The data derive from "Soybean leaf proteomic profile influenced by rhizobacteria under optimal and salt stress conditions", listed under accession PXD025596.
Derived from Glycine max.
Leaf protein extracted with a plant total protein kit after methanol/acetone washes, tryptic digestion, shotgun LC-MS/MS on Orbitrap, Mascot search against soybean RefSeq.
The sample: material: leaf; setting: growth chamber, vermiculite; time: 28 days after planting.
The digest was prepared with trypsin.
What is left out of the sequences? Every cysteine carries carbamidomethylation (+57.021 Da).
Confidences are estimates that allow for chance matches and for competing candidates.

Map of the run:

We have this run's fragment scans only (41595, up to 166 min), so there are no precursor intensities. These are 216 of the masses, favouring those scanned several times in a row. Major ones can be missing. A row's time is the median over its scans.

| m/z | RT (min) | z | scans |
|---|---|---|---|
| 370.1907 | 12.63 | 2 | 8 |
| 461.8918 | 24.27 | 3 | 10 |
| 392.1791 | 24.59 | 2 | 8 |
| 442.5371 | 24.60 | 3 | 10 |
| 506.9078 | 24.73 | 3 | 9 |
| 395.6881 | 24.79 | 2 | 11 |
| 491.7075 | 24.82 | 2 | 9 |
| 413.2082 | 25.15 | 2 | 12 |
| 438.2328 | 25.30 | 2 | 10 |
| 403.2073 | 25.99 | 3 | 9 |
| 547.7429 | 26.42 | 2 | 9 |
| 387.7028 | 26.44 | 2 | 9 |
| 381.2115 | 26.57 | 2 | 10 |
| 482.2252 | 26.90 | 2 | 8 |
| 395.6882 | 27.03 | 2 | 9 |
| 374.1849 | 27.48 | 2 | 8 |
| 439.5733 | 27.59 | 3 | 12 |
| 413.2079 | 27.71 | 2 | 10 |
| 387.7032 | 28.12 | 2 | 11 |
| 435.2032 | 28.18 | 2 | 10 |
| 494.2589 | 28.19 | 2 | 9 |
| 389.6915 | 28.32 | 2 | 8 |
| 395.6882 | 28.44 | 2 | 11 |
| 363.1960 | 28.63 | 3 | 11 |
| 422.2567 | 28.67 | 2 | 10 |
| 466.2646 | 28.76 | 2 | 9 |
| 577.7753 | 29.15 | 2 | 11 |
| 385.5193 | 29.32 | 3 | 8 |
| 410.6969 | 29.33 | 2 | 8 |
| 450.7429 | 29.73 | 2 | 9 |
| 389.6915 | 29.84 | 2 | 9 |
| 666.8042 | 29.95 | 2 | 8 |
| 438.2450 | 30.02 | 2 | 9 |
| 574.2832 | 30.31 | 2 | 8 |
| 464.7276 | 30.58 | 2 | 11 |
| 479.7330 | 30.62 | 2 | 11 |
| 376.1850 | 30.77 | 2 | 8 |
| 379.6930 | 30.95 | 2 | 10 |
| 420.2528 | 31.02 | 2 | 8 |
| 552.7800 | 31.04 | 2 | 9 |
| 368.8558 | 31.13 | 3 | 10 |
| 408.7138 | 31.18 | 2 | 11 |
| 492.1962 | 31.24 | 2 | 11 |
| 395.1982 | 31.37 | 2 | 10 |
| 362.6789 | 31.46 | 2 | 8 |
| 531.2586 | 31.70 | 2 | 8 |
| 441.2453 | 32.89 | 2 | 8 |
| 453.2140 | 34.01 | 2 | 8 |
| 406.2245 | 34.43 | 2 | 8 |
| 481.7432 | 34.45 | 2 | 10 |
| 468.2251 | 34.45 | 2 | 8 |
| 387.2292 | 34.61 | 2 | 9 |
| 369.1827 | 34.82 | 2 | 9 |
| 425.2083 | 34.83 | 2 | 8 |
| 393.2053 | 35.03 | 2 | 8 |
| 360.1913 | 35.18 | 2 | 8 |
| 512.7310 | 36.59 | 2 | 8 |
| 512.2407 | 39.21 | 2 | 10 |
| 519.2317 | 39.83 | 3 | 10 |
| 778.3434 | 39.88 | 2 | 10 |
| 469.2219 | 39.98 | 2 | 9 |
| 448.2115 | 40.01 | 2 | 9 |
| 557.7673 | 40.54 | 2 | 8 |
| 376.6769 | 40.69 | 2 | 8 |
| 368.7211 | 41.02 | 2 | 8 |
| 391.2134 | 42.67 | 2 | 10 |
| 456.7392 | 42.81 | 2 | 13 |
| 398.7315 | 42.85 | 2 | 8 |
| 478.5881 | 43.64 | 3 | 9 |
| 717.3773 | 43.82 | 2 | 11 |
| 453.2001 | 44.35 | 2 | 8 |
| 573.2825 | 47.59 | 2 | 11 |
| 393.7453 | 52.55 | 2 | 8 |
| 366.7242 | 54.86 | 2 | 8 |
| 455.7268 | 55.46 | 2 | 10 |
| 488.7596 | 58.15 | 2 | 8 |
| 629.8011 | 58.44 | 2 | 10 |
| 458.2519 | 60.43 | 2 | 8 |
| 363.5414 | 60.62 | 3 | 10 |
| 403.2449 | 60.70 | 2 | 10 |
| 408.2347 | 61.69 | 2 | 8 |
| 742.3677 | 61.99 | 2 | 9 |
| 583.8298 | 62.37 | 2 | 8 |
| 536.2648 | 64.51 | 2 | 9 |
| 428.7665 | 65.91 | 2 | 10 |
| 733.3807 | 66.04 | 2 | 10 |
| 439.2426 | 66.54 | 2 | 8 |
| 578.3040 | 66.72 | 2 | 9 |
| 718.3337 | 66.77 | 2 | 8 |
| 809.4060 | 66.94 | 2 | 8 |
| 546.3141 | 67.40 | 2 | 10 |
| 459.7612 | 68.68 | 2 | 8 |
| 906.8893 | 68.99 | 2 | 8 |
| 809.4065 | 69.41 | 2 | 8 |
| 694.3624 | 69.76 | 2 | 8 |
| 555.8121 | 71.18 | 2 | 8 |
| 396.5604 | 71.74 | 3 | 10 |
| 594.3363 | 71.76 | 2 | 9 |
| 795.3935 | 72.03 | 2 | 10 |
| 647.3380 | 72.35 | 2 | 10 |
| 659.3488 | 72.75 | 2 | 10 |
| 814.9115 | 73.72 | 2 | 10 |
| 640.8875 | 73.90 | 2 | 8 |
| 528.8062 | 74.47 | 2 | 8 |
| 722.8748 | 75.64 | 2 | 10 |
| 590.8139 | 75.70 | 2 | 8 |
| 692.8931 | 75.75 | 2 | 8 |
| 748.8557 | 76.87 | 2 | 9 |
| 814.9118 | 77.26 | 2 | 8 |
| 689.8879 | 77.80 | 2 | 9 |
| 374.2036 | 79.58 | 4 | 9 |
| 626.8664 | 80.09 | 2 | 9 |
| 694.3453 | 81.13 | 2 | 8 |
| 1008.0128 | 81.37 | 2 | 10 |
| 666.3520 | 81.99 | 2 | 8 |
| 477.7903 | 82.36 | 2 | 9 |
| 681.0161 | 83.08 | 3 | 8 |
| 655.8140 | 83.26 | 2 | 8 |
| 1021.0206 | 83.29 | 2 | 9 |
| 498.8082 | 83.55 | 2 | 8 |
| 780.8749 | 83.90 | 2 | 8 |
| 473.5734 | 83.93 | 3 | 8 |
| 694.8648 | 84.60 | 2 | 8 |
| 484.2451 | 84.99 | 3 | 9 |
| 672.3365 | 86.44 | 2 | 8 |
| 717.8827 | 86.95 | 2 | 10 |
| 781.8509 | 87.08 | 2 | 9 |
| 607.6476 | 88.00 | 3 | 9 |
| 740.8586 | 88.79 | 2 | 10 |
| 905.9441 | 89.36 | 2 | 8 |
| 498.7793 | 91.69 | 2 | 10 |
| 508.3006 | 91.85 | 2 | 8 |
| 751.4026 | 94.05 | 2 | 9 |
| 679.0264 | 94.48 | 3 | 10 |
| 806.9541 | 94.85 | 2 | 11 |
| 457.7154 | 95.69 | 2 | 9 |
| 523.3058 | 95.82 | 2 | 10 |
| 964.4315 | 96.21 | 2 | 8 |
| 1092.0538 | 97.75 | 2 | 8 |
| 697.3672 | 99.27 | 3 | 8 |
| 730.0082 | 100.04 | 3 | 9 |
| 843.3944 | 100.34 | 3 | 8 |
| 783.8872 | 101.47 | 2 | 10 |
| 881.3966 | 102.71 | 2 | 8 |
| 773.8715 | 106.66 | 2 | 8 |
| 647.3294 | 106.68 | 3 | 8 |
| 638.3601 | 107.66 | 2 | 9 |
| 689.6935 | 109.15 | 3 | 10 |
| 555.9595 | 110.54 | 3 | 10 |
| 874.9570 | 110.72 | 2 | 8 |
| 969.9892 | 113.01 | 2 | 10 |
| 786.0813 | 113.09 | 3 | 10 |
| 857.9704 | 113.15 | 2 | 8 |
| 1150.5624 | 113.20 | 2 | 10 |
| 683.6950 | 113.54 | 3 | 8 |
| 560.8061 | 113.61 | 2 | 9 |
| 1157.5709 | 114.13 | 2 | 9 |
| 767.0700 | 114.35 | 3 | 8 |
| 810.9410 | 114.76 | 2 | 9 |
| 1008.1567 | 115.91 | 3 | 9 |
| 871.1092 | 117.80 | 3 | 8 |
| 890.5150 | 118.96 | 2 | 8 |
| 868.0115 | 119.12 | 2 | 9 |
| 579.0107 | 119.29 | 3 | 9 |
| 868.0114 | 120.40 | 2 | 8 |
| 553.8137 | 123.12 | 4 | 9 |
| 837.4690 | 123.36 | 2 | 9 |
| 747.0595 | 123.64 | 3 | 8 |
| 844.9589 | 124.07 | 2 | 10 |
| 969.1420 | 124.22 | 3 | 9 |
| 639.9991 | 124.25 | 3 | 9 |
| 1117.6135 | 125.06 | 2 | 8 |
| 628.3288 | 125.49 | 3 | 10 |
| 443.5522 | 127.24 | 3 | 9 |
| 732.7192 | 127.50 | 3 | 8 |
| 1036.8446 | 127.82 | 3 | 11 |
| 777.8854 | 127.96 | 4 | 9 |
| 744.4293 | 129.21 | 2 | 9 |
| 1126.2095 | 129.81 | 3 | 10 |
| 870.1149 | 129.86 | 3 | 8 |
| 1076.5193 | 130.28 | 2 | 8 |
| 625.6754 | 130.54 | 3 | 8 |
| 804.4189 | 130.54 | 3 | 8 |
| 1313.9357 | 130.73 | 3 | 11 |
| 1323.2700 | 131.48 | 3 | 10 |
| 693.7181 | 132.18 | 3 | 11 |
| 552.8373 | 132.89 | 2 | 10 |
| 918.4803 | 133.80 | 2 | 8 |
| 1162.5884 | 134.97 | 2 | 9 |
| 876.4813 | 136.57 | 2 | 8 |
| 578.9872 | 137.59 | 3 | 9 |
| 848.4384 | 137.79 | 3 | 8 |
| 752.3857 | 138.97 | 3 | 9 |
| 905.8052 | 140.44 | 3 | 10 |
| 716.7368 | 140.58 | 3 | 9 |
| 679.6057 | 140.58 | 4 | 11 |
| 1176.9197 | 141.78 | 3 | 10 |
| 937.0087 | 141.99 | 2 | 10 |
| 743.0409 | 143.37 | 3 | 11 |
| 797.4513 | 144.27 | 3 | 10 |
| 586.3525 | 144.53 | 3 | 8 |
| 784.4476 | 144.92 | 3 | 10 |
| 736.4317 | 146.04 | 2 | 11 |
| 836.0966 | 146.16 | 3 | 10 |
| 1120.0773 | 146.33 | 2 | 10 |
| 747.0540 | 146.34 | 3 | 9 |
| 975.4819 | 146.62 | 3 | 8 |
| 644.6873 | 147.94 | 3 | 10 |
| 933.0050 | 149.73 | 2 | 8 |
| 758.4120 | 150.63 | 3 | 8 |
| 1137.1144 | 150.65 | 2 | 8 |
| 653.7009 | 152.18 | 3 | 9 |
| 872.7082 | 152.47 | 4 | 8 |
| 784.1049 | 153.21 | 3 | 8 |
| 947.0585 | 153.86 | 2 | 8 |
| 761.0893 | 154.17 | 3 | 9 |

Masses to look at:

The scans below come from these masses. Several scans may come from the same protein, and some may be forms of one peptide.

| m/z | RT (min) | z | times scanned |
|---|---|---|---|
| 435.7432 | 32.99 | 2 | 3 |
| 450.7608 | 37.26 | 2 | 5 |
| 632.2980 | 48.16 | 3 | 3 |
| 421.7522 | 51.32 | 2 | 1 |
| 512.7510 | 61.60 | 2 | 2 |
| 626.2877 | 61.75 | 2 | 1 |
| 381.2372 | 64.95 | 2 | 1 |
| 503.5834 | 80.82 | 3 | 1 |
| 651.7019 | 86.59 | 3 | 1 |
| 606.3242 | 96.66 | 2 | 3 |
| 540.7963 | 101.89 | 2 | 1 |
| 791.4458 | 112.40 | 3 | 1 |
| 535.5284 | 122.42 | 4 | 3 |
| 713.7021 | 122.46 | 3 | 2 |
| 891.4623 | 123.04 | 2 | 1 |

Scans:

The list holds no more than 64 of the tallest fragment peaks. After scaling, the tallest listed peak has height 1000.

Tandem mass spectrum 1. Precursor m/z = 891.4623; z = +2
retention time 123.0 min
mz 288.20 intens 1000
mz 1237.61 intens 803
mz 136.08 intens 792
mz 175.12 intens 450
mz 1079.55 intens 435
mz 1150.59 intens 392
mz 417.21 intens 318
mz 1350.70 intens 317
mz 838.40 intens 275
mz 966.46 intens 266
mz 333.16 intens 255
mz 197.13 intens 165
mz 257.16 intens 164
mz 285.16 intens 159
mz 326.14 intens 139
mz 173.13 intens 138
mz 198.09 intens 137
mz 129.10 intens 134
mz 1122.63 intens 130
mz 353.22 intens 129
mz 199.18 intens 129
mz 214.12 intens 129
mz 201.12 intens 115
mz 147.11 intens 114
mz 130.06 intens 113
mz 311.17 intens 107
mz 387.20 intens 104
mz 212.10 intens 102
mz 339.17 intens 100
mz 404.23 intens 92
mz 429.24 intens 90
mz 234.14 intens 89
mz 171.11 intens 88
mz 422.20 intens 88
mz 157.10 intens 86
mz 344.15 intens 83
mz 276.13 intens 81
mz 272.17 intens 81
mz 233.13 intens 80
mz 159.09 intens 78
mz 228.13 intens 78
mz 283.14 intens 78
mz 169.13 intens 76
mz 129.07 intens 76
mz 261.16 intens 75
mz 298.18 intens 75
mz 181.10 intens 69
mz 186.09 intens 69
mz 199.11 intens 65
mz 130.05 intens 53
Annotation:
129.07,internal-GA
129.10,a2
157.10,b2
173.13,internal-LS-28
175.12,y1
186.09,internal-GGA
201.12,internal-LS
214.12,b3
257.16,a4
261.16,internal-FL
276.13,internal-GAF
285.16,b4
288.20,y2
333.16,internal-GGAF
838.40,y7
966.46,y8
1079.55,y9
1150.59,y10
1237.61,y11
1350.70,y12
Proposed peptide: VGGAFLSALQSNFSDIR
Confidence in the match: 99%

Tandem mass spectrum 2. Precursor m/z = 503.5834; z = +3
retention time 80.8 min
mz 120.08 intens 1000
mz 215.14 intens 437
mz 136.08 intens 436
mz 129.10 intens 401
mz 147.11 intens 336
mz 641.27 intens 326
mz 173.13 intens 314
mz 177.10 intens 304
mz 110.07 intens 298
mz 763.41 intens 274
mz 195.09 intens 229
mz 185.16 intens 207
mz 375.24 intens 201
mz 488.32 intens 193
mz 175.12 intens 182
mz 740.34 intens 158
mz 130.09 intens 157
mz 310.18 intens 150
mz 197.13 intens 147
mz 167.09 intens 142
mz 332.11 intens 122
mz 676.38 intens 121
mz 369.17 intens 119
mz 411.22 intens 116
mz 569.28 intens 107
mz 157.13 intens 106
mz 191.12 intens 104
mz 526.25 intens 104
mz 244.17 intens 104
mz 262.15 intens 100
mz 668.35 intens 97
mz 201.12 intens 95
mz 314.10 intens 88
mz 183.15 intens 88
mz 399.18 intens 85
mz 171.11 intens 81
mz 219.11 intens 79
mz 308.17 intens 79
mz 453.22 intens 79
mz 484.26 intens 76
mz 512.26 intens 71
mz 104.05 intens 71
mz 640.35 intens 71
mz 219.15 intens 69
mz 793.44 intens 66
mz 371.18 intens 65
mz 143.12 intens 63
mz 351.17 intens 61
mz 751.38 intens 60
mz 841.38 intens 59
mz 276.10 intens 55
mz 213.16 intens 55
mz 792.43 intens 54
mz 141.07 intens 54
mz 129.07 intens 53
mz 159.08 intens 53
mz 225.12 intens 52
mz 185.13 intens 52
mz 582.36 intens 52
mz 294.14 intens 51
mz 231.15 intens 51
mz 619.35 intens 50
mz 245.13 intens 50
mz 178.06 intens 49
Annotation:
110.07,immonium H
120.08,immonium F
129.10,y1-18
130.09,y1-17
136.08,immonium Y
143.12,internal-IG-28
147.11,y1
167.09,internal-GH-28
171.11,internal-IG
173.13,internal-VT-28
177.10,a2
195.09,internal-GH
201.12,internal-VT
308.17,internal-GHI
310.18,y2
314.10,internal-DDT-18
332.11,internal-DDT
371.18,a4
399.18,b4
411.22,y3
484.26,a5
512.26,b5
526.25,y4
569.28,b6
640.35,a7
641.27,y5
668.35,b7
740.34,y6
751.38,b8-18
841.38,y7
Proposed peptide: GFGHIGVTVDDTYK
Confidence in the match: 99%

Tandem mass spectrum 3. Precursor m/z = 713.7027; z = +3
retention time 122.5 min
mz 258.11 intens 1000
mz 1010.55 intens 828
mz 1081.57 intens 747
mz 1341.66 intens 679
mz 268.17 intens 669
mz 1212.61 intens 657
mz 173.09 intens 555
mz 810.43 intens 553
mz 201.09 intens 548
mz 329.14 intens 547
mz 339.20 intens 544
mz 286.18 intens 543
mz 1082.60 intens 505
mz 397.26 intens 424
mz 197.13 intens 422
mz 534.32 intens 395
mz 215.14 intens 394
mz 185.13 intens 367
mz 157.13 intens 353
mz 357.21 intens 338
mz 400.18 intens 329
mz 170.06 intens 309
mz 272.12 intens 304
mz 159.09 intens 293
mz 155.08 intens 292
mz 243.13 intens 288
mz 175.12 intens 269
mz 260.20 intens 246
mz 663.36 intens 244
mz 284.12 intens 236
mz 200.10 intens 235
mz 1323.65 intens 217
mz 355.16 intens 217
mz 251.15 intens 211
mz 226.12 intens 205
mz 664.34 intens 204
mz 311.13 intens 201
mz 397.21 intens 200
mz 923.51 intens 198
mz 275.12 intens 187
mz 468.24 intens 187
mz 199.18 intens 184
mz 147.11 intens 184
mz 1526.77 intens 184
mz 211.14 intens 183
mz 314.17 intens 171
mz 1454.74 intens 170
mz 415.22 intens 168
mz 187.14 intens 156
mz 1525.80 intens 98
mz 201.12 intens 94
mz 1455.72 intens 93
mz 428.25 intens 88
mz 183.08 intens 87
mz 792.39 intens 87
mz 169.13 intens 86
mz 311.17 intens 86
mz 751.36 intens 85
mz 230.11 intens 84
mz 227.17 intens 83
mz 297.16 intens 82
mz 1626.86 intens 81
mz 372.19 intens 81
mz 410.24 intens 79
Annotation:
147.11,y1
155.08,internal-TA-18
157.13,internal-AL-28
173.09,internal-TA
183.08,internal-AE-18
185.13,internal-AL
187.14,internal-LT-28
197.13,internal-LT-18
201.09,internal-AE
201.12,internal-SL
215.14,internal-LT
230.11,a3
243.13,internal-IE
251.15,internal-HL
258.11,b3
260.20,y2
268.17,internal-ALT-18
272.12,internal-AEA
275.12,internal-HH
286.18,internal-ALT
311.13,b4-18
314.17,internal-AIE
329.14,b4
357.21,internal-AALT
372.19,a5
397.21,y6-17^2+
397.26,y3
400.18,b5
415.22,internal-TAIE
534.32,y4
663.36,y5
810.43,y6
923.51,y7
1010.55,y8
1081.57,y9
1212.61,y10
1323.65,y11-18
1341.66,y11
1454.74,y12
1525.80,y13
Proposed peptide: GAEAALTAIEMASLFEHHLK
Confidence in the match: 99%

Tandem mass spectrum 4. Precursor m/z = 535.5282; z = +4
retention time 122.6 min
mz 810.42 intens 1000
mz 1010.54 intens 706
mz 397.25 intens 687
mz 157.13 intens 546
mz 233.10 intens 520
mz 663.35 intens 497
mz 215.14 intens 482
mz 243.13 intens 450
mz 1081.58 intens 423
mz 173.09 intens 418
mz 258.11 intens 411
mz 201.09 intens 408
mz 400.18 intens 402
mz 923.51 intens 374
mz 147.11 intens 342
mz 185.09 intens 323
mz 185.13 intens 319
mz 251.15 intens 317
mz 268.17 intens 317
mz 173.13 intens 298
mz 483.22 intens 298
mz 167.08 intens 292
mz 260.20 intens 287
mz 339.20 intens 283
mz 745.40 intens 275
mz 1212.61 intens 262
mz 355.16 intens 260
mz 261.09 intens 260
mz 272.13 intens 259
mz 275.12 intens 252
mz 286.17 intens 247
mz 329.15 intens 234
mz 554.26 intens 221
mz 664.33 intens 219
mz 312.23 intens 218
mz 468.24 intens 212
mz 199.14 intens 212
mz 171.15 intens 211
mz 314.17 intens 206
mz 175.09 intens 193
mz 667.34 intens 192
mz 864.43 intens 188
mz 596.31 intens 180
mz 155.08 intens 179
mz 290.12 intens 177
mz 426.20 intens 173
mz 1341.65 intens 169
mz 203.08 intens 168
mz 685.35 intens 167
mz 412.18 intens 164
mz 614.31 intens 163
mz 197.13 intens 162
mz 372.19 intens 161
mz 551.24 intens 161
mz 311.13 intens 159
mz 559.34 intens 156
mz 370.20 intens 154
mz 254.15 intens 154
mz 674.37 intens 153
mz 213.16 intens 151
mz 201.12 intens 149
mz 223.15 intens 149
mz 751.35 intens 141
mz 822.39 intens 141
The same neutral mass as scan 3, at another charge and at about the same time. Shared peaks include that scan's y3, y5, y6, y7, y8, y9, y10 and y11.
Annotation:
147.11,y1
258.11,b3
260.20,y2
268.17,internal-ALT-18
286.17,internal-ALT
290.12,internal-MAS
311.13,b4-18
314.17,internal-AIE
329.15,b4
372.19,a5
397.25,y3
400.18,b5
596.31,b7-18
614.31,b7
663.35,y5
667.34,b8-18
685.35,b8
810.42,y6
923.51,y7
1010.54,y8
1081.58,y9
1212.61,y10
1341.65,y11
Proposed peptide: GAEAALTAIEMASLFEHHLK
Confidence in the match: 99%
Probably co-isolated: VVLVMESVADALVEK [z=3] - b2 199.14, b3 312.23, y5 559.34, y6 674.37, y7 745.40

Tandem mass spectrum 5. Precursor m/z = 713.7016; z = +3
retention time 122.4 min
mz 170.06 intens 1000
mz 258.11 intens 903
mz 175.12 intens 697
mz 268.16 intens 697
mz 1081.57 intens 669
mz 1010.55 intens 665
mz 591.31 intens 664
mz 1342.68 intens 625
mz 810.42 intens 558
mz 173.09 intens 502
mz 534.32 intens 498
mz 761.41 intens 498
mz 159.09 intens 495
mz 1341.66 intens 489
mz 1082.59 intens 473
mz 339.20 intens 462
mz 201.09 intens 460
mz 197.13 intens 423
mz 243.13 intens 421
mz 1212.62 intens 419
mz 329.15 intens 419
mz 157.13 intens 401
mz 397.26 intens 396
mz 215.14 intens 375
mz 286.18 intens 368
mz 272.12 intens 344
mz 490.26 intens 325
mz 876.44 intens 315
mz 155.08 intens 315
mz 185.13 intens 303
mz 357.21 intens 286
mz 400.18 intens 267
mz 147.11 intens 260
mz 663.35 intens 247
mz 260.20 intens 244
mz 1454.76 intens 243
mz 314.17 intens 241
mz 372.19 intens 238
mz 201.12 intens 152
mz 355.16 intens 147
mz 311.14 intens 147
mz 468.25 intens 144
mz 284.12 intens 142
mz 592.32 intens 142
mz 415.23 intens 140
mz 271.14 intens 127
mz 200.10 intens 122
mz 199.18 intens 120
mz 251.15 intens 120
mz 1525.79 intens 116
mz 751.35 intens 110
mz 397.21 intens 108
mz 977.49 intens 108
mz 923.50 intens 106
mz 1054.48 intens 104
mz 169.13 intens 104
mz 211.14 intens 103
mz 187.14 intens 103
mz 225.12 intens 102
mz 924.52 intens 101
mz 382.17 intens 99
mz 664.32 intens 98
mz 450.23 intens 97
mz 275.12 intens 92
The same neutral mass as scan 4, in a different charge state and at about the same time. Recurring here: that scan's y3, y5, y6, y7, y8, y9, y10 and y11.
Annotation:
147.11,y1
258.11,b3
260.20,y2
268.16,internal-ALT-18
272.12,internal-AEA
286.18,internal-ALT
311.14,b4-18
314.17,internal-AIE
329.15,b4
357.21,internal-AALT
372.19,a5
382.17,b5-18
397.21,y6-17^2+
397.26,y3
400.18,b5
534.32,y4
663.35,y5
810.42,y6
923.50,y7
1010.55,y8
1081.57,y9
1212.62,y10
1341.66,y11
1342.68,y11 13C
1454.76,y12
1525.79,y13
Proposed peptide: GAEAALTAIEMASLFEHHLK
Confidence in the match: 99%

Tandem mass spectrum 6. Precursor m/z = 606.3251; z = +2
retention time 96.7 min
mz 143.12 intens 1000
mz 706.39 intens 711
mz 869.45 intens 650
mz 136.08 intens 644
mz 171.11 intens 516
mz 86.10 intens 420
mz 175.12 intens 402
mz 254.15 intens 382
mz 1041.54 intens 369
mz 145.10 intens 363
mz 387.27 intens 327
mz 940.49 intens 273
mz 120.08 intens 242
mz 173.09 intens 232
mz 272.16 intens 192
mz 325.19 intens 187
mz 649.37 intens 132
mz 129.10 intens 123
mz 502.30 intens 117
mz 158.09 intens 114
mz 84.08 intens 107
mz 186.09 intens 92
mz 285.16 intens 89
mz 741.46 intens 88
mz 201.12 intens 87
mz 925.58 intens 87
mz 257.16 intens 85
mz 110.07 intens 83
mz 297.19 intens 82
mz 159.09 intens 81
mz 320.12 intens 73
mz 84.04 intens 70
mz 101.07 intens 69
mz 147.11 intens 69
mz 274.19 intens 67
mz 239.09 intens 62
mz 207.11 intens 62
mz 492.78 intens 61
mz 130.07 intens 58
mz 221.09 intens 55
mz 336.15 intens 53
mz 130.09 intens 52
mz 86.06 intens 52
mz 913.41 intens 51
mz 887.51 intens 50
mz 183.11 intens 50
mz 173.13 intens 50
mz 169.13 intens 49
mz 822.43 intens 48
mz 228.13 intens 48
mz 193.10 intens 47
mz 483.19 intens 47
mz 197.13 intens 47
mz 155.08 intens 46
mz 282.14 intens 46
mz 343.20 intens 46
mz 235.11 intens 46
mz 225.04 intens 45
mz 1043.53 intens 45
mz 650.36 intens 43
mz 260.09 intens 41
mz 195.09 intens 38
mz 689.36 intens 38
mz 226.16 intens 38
Annotation:
86.10,immonium L/I
120.08,immonium F
136.08,immonium Y
143.12,a2
145.10,internal-TA-28
155.08,internal-TA-18
158.09,y1-17
171.11,b2
173.09,internal-TA
173.13,internal-VT-28
175.12,y1
183.11,internal-VT-18
193.10,internal-YG-28
201.12,internal-VT
207.11,internal-AY-28
221.09,internal-YG
235.11,internal-AY
254.15,b3-18
257.16,y2-17
272.16,b3
274.19,y2
320.12,internal-GFD
325.19,y5^2+
336.15,internal-TAY
343.20,b4
387.27,y3
483.19,internal-YGFD
502.30,y4
649.37,y5
689.36,y6-17
706.39,y6
869.45,y7
940.49,y8
1041.54,y9
Proposed peptide: AVTAYGFDIVR
Confidence in the match: 99%

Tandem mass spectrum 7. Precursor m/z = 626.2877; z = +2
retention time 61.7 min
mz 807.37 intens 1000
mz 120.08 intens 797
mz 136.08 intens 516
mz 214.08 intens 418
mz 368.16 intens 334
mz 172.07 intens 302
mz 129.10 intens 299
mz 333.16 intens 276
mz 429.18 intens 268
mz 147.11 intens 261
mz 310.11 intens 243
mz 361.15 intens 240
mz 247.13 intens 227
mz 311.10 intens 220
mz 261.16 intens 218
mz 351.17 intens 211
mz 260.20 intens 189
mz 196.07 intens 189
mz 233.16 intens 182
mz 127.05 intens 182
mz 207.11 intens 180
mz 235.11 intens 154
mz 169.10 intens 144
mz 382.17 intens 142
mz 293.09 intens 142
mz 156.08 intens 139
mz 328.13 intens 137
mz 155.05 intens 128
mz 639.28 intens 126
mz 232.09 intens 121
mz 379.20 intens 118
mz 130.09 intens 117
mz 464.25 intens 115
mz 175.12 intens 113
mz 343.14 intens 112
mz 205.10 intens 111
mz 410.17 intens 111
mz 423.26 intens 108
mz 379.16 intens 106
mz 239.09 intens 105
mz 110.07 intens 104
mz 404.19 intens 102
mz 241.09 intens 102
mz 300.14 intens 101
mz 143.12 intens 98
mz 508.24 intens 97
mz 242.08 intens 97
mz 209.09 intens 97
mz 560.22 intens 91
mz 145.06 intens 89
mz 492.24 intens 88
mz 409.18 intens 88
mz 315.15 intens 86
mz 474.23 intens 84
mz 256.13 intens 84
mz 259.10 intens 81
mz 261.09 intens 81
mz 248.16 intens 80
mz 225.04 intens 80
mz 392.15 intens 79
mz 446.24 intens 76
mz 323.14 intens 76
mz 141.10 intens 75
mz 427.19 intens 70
Annotation:
129.10,y1-18
130.09,y1-17
147.11,y1
155.05,b2-17
172.07,b2
241.09,b3-18
242.08,b3-17
248.16,y2
259.10,b3
300.14,internal-PAM
328.13,b4-18
379.20,y3
404.19,y7^2+
427.19,b5-18
508.24,y4
560.22,internal-PAMEM
639.28,y5
807.37,y7
Proposed peptide: GNSSVPAMEMTK
Confidence in the match: 99%

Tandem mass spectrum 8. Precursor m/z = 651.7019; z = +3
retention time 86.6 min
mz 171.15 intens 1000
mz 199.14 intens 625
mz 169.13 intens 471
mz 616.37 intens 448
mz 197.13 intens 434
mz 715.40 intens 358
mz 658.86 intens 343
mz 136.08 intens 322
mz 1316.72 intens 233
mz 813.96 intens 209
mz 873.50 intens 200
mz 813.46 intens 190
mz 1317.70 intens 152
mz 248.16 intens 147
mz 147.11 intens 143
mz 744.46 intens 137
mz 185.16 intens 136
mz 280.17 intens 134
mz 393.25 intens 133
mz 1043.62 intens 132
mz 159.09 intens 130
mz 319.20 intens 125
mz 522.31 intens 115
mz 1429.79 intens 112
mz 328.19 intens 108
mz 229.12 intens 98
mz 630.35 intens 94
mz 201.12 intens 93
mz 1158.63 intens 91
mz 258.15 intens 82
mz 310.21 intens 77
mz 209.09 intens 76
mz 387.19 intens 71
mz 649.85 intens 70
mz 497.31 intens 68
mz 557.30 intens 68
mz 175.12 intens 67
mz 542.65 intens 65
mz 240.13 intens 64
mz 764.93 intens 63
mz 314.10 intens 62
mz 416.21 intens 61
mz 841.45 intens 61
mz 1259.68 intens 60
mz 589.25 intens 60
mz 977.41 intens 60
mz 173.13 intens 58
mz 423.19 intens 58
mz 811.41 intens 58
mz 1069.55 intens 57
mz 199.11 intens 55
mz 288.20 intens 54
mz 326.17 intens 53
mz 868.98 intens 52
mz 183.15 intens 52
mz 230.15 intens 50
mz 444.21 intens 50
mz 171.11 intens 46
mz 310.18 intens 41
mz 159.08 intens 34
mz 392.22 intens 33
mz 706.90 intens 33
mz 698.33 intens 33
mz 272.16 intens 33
Annotation:
147.11,y1
159.08,internal-GT
169.13,internal-PV-28
171.11,internal-IG
171.15,a2
173.13,internal-SI-28
197.13,internal-PV
199.14,b2
201.12,internal-SI
229.12,internal-VE
230.15,y2-18
240.13,internal-EK-18
248.16,y2
258.15,internal-EK
272.16,internal-IGT
310.21,internal-PVI
319.20,y3
326.17,internal-VEP
328.19,b3
387.19,internal-IGTD
522.31,y10^2+
542.65,y16^3+
616.37,y6
630.35,y12^2+
649.85,y13-18^2+
658.86,y13^2+
715.40,y14^2+
744.46,y7
764.93,y15^2+
813.46,y16^2+
813.96,y16^2+ 13C
868.98,y17-18^2+
873.50,y8
1043.62,y10
1158.63,y11
1259.68,y12
1316.72,y13
1429.79,y14
Proposed peptide: VVEPVIGTDGIEKPSIATK
Confidence in the match: 99%

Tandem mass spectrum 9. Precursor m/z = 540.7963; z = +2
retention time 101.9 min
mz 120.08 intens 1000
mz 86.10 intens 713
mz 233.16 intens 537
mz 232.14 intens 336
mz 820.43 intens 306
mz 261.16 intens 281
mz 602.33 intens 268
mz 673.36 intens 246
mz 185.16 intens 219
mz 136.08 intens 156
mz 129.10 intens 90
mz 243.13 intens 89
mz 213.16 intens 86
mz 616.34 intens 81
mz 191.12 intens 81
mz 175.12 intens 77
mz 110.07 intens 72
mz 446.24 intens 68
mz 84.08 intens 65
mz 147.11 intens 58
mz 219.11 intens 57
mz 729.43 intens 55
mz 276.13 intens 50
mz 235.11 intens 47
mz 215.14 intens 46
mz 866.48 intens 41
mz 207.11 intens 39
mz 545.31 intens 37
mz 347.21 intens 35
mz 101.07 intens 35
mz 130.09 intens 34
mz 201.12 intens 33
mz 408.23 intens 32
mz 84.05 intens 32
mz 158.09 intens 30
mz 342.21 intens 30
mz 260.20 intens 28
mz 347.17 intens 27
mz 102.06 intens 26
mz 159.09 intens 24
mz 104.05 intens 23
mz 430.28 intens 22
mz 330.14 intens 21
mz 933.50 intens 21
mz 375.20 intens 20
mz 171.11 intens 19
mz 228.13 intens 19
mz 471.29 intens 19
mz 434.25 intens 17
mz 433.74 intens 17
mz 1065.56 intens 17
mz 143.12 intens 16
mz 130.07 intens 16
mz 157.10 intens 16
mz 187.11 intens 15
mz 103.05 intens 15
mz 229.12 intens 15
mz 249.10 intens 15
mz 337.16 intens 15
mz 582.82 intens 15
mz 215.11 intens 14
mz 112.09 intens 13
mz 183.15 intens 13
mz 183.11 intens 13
Annotation:
86.10,immonium L/I
112.09,immonium R-17
120.08,immonium F
129.10,internal-GV-28
157.10,internal-GV
158.09,y1-17
175.12,y1
191.12,internal-FA-28
215.11,y2-17
219.11,internal-FA
228.13,internal-AGV
232.14,y2
233.16,a2
261.16,b2
276.13,internal-FAG
330.14,y3-17
347.17,y3
375.20,internal-FAGV
408.23,b3
446.24,y4
545.31,y5
602.33,y6
673.36,y7
820.43,y8
Proposed peptide: FLFAGVVDGR
Confidence in the match: 99%
Probably co-isolated: LVLEVAQHLGEGVVR [z=3] - b2 213.16, y4 430.28, y6 616.34, y7 729.43, y8 866.48

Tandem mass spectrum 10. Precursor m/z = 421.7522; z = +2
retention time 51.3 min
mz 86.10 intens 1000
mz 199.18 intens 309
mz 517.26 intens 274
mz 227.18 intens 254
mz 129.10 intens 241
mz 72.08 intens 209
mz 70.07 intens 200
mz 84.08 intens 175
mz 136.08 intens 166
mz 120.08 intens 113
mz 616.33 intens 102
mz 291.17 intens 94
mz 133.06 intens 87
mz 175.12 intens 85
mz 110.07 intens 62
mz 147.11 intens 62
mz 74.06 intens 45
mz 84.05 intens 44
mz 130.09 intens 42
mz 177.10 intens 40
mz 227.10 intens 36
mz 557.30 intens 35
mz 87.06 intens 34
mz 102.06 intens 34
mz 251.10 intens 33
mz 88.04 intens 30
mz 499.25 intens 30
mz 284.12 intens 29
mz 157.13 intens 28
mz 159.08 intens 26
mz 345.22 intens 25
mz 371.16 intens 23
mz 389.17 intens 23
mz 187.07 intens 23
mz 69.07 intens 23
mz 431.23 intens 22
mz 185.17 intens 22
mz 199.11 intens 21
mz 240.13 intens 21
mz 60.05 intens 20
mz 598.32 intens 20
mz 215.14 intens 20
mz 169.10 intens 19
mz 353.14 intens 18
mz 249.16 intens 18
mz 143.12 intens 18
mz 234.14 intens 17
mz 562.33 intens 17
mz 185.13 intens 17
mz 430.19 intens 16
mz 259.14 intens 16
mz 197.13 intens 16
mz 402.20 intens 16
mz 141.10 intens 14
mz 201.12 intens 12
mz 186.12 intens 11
Annotation:
60.05,immonium S
70.07,immonium P
72.08,immonium V
84.05,immonium E-18
84.08,immonium K-17
86.10,immonium L/I
102.06,immonium E
129.10,y1-18
130.09,y1-17
147.11,y1
159.08,internal-EG-28
187.07,internal-EG
197.13,internal-VP
199.11,internal-PE-28
199.18,a2
227.10,internal-PE
227.18,b2
234.14,y2
259.14,y5^2+
284.12,internal-PEG
291.17,y3
371.16,internal-PEGS
402.20,y4-18
499.25,y5-18
517.26,y5
598.32,y6-18
616.33,y6
Proposed peptide: ILVPEGSK
Confidence in the match: 80%

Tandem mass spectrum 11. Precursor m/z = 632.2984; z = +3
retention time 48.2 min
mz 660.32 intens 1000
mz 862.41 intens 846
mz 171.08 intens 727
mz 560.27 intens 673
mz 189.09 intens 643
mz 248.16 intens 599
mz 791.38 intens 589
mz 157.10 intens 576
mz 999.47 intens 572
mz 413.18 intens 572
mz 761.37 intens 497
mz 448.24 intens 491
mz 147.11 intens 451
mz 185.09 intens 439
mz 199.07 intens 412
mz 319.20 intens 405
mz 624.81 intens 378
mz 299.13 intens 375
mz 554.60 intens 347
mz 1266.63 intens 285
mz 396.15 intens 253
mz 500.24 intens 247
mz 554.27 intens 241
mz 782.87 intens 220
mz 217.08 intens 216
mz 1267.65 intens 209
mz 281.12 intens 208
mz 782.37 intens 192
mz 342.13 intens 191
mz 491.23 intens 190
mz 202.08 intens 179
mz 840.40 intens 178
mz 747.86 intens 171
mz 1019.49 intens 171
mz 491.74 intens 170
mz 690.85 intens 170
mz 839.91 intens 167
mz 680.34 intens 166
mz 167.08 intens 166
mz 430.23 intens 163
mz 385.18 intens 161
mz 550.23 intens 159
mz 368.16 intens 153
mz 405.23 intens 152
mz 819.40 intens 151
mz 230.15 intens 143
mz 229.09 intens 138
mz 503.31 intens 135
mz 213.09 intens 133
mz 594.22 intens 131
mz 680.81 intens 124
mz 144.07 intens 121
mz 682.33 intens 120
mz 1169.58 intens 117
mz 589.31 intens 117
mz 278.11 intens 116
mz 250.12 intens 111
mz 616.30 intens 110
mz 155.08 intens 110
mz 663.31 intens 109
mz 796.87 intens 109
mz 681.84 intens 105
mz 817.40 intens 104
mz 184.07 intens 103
Annotation:
147.11,y1
155.08,internal-PG
157.10,internal-SP-28
167.08,internal-SP-18
184.07,internal-SN-18
185.09,internal-SP
189.09,a2
199.07,b2-18
202.08,internal-SN
213.09,internal-PD
217.08,b2
229.09,internal-NN
230.15,y2-18
248.16,y2
281.12,internal-PSN-18
299.13,internal-PSN
319.20,y3
342.13,internal-PDE
405.23,internal-PGLH
413.18,internal-PSNN
430.23,y4-18
448.24,y4
491.23,y9-18^2+
500.24,y9^2+
560.27,y16^3+
624.81,y12-18^2+
660.32,y6
681.84,y13-18^2+
682.33,y13-17^2+
690.85,y13^2+
747.86,y14^2+
761.37,y7
782.37,y15-18^2+
782.87,y15-17^2+
791.38,y15^2+
839.91,y16^2+
862.41,y8
999.47,y9
1169.58,y11
1266.63,y12
Proposed peptide: ESPSNNPGLHTTPDEATK
Confidence in the match: 99%

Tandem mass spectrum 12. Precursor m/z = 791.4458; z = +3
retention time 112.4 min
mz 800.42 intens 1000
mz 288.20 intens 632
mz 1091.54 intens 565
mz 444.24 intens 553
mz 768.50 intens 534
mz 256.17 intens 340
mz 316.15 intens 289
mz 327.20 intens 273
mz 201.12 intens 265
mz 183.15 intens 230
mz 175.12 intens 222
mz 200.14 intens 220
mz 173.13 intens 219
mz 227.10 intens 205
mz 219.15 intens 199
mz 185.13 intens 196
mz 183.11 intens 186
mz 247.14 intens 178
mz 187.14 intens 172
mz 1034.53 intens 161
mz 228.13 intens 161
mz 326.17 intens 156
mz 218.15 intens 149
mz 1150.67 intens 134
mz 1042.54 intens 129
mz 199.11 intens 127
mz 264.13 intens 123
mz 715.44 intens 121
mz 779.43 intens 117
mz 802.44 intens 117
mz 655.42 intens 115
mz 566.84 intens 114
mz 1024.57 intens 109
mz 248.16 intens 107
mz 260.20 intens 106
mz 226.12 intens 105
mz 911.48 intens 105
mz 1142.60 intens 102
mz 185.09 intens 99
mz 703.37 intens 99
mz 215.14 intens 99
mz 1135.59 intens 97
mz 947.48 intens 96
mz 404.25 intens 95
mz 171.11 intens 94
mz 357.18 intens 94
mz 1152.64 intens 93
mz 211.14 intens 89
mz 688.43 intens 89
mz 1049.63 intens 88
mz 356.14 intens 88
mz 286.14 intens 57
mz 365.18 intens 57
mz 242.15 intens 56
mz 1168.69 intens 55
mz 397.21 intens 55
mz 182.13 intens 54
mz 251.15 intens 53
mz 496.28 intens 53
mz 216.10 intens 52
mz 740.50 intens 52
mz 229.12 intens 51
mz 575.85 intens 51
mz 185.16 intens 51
Annotation:
175.12,y1
288.20,y2
575.85,b11-18^2+
655.42,b6
703.37,y6
740.50,a7
768.50,b7
800.42,y7
947.48,y8
1034.53,y9
1049.63,b10-18
1091.54,y10
1150.67,b11-18
1168.69,b11
Proposed peptide: KLNLSVLPTTTIGSFPQTADLR
Confidence in the match: 90%

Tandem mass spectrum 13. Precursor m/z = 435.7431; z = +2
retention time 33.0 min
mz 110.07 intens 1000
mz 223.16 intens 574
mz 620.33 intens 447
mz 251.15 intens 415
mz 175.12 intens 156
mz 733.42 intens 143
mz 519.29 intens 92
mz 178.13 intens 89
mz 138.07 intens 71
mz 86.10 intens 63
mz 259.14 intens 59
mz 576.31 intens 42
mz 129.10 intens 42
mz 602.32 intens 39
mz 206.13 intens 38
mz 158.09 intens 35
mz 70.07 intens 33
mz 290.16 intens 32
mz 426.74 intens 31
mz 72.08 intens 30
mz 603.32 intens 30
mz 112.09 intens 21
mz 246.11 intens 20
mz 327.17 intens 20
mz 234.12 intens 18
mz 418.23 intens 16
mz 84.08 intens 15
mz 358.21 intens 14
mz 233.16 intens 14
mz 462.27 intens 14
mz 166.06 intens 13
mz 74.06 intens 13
Annotation:
72.08,immonium V
74.06,immonium T
86.10,immonium L/I
110.07,immonium H
112.09,immonium R-17
158.09,y1-17
175.12,y1
223.16,a2
246.11,internal-TGS
251.15,b2
259.14,y2-17
358.21,y3-17
426.74,parent-18^2+
462.27,y4
519.29,y5
602.32,y6-18
620.33,y6
733.42,y7
Proposed peptide: HLTGSVTR
Confidence in the match: 99%

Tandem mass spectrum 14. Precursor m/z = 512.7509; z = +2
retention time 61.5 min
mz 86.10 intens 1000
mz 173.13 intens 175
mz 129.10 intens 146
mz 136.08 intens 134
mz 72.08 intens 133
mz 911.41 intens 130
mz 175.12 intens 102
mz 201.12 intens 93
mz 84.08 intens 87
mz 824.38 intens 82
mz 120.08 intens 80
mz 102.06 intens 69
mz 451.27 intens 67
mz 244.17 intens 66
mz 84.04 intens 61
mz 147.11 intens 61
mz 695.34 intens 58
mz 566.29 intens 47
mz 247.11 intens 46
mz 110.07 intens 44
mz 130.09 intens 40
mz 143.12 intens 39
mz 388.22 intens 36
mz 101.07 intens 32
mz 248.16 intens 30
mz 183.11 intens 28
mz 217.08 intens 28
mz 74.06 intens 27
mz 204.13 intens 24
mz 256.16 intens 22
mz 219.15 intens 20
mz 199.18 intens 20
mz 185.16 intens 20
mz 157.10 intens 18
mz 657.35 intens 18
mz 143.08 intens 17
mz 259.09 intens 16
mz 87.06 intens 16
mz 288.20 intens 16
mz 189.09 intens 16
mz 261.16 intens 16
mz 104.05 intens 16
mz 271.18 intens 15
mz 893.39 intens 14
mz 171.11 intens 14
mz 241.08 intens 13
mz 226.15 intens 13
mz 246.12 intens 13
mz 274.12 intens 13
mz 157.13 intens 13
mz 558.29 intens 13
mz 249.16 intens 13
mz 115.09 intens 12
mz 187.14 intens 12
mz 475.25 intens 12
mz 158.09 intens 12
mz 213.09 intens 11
Annotation:
84.04,immonium E-18
86.10,immonium L/I
102.06,immonium E
136.08,immonium Y
158.09,y1-17
173.13,a2
175.12,y1
183.11,b2-18
189.09,internal-SE-28
201.12,b2
217.08,internal-SE
241.08,internal-EE-18
259.09,internal-EE
271.18,y2-17
288.20,y2
451.27,y3
566.29,y4
695.34,y5
824.38,y6
893.39,y7-18
911.41,y7
Proposed peptide: ISEEDYIR
Confidence in the match: 99%

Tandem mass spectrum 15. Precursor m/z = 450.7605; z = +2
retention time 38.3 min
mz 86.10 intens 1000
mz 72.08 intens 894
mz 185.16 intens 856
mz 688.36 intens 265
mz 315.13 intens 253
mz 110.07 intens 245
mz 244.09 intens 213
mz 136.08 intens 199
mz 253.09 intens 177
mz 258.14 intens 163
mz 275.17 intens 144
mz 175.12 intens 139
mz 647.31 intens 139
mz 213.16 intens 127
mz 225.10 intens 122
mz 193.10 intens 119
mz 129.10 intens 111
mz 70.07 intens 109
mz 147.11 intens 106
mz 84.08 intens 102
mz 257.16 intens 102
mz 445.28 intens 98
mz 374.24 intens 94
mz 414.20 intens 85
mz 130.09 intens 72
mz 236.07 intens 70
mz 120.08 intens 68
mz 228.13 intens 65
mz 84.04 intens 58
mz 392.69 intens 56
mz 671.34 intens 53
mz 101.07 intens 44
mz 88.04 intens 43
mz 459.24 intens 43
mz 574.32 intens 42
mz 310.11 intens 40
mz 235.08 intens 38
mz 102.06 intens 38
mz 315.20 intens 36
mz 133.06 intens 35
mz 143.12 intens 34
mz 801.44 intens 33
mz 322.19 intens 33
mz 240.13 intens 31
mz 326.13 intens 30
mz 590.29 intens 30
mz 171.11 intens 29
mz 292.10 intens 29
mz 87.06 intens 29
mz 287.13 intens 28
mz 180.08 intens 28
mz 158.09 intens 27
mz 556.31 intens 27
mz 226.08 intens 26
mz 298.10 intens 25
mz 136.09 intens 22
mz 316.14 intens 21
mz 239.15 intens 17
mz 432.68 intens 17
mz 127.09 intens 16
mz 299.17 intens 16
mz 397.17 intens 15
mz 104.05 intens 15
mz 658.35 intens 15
Annotation:
72.08,immonium V
84.04,immonium E-18
84.08,immonium K-17
86.10,immonium L/I
87.06,immonium N
101.07,immonium Q
102.06,immonium E
129.10,y1-18
130.09,y1-17
143.12,internal-AV-28
147.11,y1
171.11,internal-AV
185.16,a2
213.16,b2
226.08,internal-NE-18
228.13,internal-IN
244.09,internal-NE
257.16,y2-18
258.14,y2-17
275.17,y2
299.17,internal-AVQ
315.13,internal-NEA
374.24,y3
414.20,internal-NEAV
445.28,y4
556.31,y5-18
574.32,y5
671.34,y6-17
688.36,y6
801.44,y7
Proposed peptide: VINEAVQK
Confidence in the match: 99%

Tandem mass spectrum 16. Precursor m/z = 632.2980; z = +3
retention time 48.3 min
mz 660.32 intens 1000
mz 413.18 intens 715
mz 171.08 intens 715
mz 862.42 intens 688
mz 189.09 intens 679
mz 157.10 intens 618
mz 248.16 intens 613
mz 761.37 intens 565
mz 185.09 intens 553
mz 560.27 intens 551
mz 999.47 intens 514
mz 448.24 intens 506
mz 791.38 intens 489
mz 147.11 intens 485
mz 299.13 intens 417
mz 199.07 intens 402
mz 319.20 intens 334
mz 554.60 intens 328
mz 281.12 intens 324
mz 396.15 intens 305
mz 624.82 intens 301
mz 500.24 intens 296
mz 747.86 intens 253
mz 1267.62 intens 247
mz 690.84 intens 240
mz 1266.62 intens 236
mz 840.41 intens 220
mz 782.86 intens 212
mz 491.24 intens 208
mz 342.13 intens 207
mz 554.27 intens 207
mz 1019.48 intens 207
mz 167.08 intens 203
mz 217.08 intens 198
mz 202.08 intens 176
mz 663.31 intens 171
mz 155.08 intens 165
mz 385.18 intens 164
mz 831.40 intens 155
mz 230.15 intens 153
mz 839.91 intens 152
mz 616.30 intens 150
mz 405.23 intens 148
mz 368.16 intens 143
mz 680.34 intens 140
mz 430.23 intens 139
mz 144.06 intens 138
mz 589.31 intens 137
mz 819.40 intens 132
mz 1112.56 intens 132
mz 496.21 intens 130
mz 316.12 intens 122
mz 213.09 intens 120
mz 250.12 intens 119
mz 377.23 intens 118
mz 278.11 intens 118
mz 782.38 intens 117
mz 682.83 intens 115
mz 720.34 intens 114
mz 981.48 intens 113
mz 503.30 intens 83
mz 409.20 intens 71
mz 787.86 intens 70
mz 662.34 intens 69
Same precursor as scan 11 and at about the same time. The peaks in common include scan 11's y9, y9^2+, y12, y13^2+, y14^2+, y15^2+, y16^2+ and y16^3+.
Annotation:
147.11,y1
155.08,internal-PG
157.10,internal-SP-28
167.08,internal-SP-18
185.09,internal-SP
189.09,a2
199.07,b2-18
202.08,internal-SN
213.09,internal-PD
217.08,b2
230.15,y2-18
248.16,y2
281.12,internal-PSN-18
299.13,internal-PSN
316.12,internal-SNN
319.20,y3
342.13,internal-PDE
405.23,internal-PGLH
413.18,internal-PSNN
430.23,y4-18
448.24,y4
491.24,y9-18^2+
500.24,y9^2+
560.27,y16^3+
624.82,y12-18^2+
660.32,y6
690.84,y13^2+
747.86,y14^2+
761.37,y7
782.38,y15-18^2+
782.86,y15-17^2+
791.38,y15^2+
831.40,y16-17^2+
839.91,y16^2+
840.41,y16^2+ 13C
862.42,y8
999.47,y9
1112.56,y10
1266.62,y12
1267.62,y12 13C
Proposed peptide: ESPSNNPGLHTTPDEATK
Confidence in the match: 99%

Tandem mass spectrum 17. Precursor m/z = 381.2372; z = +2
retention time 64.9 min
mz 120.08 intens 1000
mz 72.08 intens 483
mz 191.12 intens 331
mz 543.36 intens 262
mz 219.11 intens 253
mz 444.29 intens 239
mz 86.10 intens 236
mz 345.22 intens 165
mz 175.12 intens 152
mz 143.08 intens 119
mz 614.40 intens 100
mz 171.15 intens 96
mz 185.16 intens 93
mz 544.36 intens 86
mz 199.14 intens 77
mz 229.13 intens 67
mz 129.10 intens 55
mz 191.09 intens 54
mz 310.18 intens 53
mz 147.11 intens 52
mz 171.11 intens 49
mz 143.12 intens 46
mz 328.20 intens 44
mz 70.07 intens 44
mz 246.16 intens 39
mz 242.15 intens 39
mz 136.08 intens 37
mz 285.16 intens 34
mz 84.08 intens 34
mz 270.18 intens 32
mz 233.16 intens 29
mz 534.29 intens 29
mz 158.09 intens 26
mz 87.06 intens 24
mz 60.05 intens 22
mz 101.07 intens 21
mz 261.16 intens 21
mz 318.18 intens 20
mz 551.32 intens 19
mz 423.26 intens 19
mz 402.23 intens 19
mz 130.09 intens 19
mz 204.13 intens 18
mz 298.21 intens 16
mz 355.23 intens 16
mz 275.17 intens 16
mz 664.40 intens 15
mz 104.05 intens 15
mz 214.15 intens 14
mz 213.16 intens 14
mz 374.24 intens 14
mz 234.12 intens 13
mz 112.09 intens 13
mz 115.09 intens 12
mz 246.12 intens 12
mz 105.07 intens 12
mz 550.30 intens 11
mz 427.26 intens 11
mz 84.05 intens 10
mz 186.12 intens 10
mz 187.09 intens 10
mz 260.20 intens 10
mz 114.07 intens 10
Annotation:
72.08,immonium V
112.09,immonium R-17
120.08,immonium F
143.12,internal-AV-28
158.09,y1-17
171.11,internal-AV
171.15,internal-VV-28
175.12,y1
191.12,a2
199.14,internal-VV
219.11,b2
229.13,y2-17
246.16,y2
270.18,internal-AVV
298.21,internal-VVV
318.18,b3
328.20,y3-17
345.22,y3
427.26,y4-17
444.29,y4
543.36,y5
614.40,y6
Proposed peptide: FAVVVAR
Confidence in the match: 99%

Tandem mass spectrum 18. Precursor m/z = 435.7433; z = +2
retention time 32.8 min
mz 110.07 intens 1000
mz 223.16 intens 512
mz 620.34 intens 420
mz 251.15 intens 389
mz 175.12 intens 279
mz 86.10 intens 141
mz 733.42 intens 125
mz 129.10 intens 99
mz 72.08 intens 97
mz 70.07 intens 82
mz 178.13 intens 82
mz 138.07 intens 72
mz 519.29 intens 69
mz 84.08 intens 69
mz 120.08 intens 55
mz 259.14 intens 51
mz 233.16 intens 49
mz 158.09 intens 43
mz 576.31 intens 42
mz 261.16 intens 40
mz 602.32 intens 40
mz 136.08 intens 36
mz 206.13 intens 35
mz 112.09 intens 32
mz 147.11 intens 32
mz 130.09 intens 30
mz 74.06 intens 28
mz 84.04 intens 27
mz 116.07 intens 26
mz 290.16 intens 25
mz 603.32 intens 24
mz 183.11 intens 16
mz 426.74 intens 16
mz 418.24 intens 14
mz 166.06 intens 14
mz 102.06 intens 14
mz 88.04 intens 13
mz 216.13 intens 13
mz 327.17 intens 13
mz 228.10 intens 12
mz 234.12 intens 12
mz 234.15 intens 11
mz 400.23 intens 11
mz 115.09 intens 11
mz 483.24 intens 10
Same precursor as scan 13 and at about the same time. The peaks in common include scan 13's b2, y1, y5, y6 and y7.
Annotation:
72.08,immonium V
74.06,immonium T
86.10,immonium L/I
110.07,immonium H
112.09,immonium R-17
158.09,y1-17
175.12,y1
223.16,a2
251.15,b2
259.14,y2-17
426.74,parent-18^2+
519.29,y5
602.32,y6-18
603.32,y6-17
620.34,y6
733.42,y7
Proposed peptide: HLTGSVTR
Confidence in the match: 98%

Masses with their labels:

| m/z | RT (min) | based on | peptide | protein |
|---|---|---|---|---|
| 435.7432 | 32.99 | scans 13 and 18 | HLTGSVTR | 6,7-dimethyl-8-ribityllumazine synthase (I1KRJ0) |
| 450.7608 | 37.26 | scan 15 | VINEAVQK | 5-methyltetrahydropteroyltriglutamate--homocysteine S-methyltransferase (I1JWK3) |
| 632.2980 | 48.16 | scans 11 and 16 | ESPSNNPGLHTTPDEATK | GLXI |
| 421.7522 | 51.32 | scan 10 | ILVPEGSK (uncertain) | Dihydrolipoamide acetyltransferase component of pyruvate dehydrogenase complex (A0A0R0EDH2), if the peptide is right |
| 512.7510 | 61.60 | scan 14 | ISEEDYIR | 5-methyltetrahydropteroyltriglutamate--homocysteine S-methyltransferase (I1JWK3) |
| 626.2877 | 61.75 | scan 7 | GNSSVPAMEMTK | 5-methyltetrahydropteroyltriglutamate--homocysteine S-methyltransferase (I1JWK3) |
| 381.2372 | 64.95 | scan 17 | FAVVVAR | 6,7-dimethyl-8-ribityllumazine synthase (I1KRJ0) |
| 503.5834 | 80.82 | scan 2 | GFGHIGVTVDDTYK | GLXI |
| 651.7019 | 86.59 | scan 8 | VVEPVIGTDGIEKPSIATK | Dihydrolipoamide acetyltransferase component of pyruvate dehydrogenase complex (A0A0R0EDH2) |
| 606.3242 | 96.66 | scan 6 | AVTAYGFDIVR | 5-methyltetrahydropteroyltriglutamate--homocysteine S-methyltransferase (I1JWK3) |
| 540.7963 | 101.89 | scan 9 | FLFAGVVDGR | 5-methyltetrahydropteroyltriglutamate--homocysteine S-methyltransferase (I1JWK3) |
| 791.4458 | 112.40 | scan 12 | KLNLSVLPTTTIGSFPQTADLR | 5-methyltetrahydropteroyltriglutamate--homocysteine S-methyltransferase (I1JWK3) |
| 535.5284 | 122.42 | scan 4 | GAEAALTAIEMASLFEHHLK | 6,7-dimethyl-8-ribityllumazine synthase (I1KRJ0) |
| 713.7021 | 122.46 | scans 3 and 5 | GAEAALTAIEMASLFEHHLK | 6,7-dimethyl-8-ribityllumazine synthase (I1KRJ0) |
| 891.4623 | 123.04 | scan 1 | VGGAFLSALQSNFSDIR | Dihydrolipoamide acetyltransferase component of pyruvate dehydrogenase complex (A0A0R0EDH2) |

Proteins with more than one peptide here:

- Scans 1 and 8: 2 peptides of Dihydrolipoamide acetyltransferase component of pyruvate dehydrogenase complex (LOC100800280, A0A0R0EDH2). These scans cover residues 574-592 and 608-624 of its 628 residues. Scan 10 may belong here too.
- Scans 2, 11 and 16: 2 peptides of Lactoylglutathione lyase (GLXI, Q9ZS21). These scans cover residues 7-24 and 121-134 of its 185 residues.
- Scans 3, 4, 5, 13, 17 and 18: 3 peptides of 6,7-dimethyl-8-ribityllumazine synthase (LOC100818483, I1KRJ0). These scans cover residues 77-84, 90-96 and 211-230 of its 230 residues.
- Scans 6, 7, 9, 12, 14 and 15: 6 peptides of 5-methyltetrahydropteroyltriglutamate--homocysteine S-methyltransferase (LOC100776541, I1JWK3). These scans cover residues 138-149, 298-308, 325-334, 431-438, 464-485 and 496-503 of its 799 residues.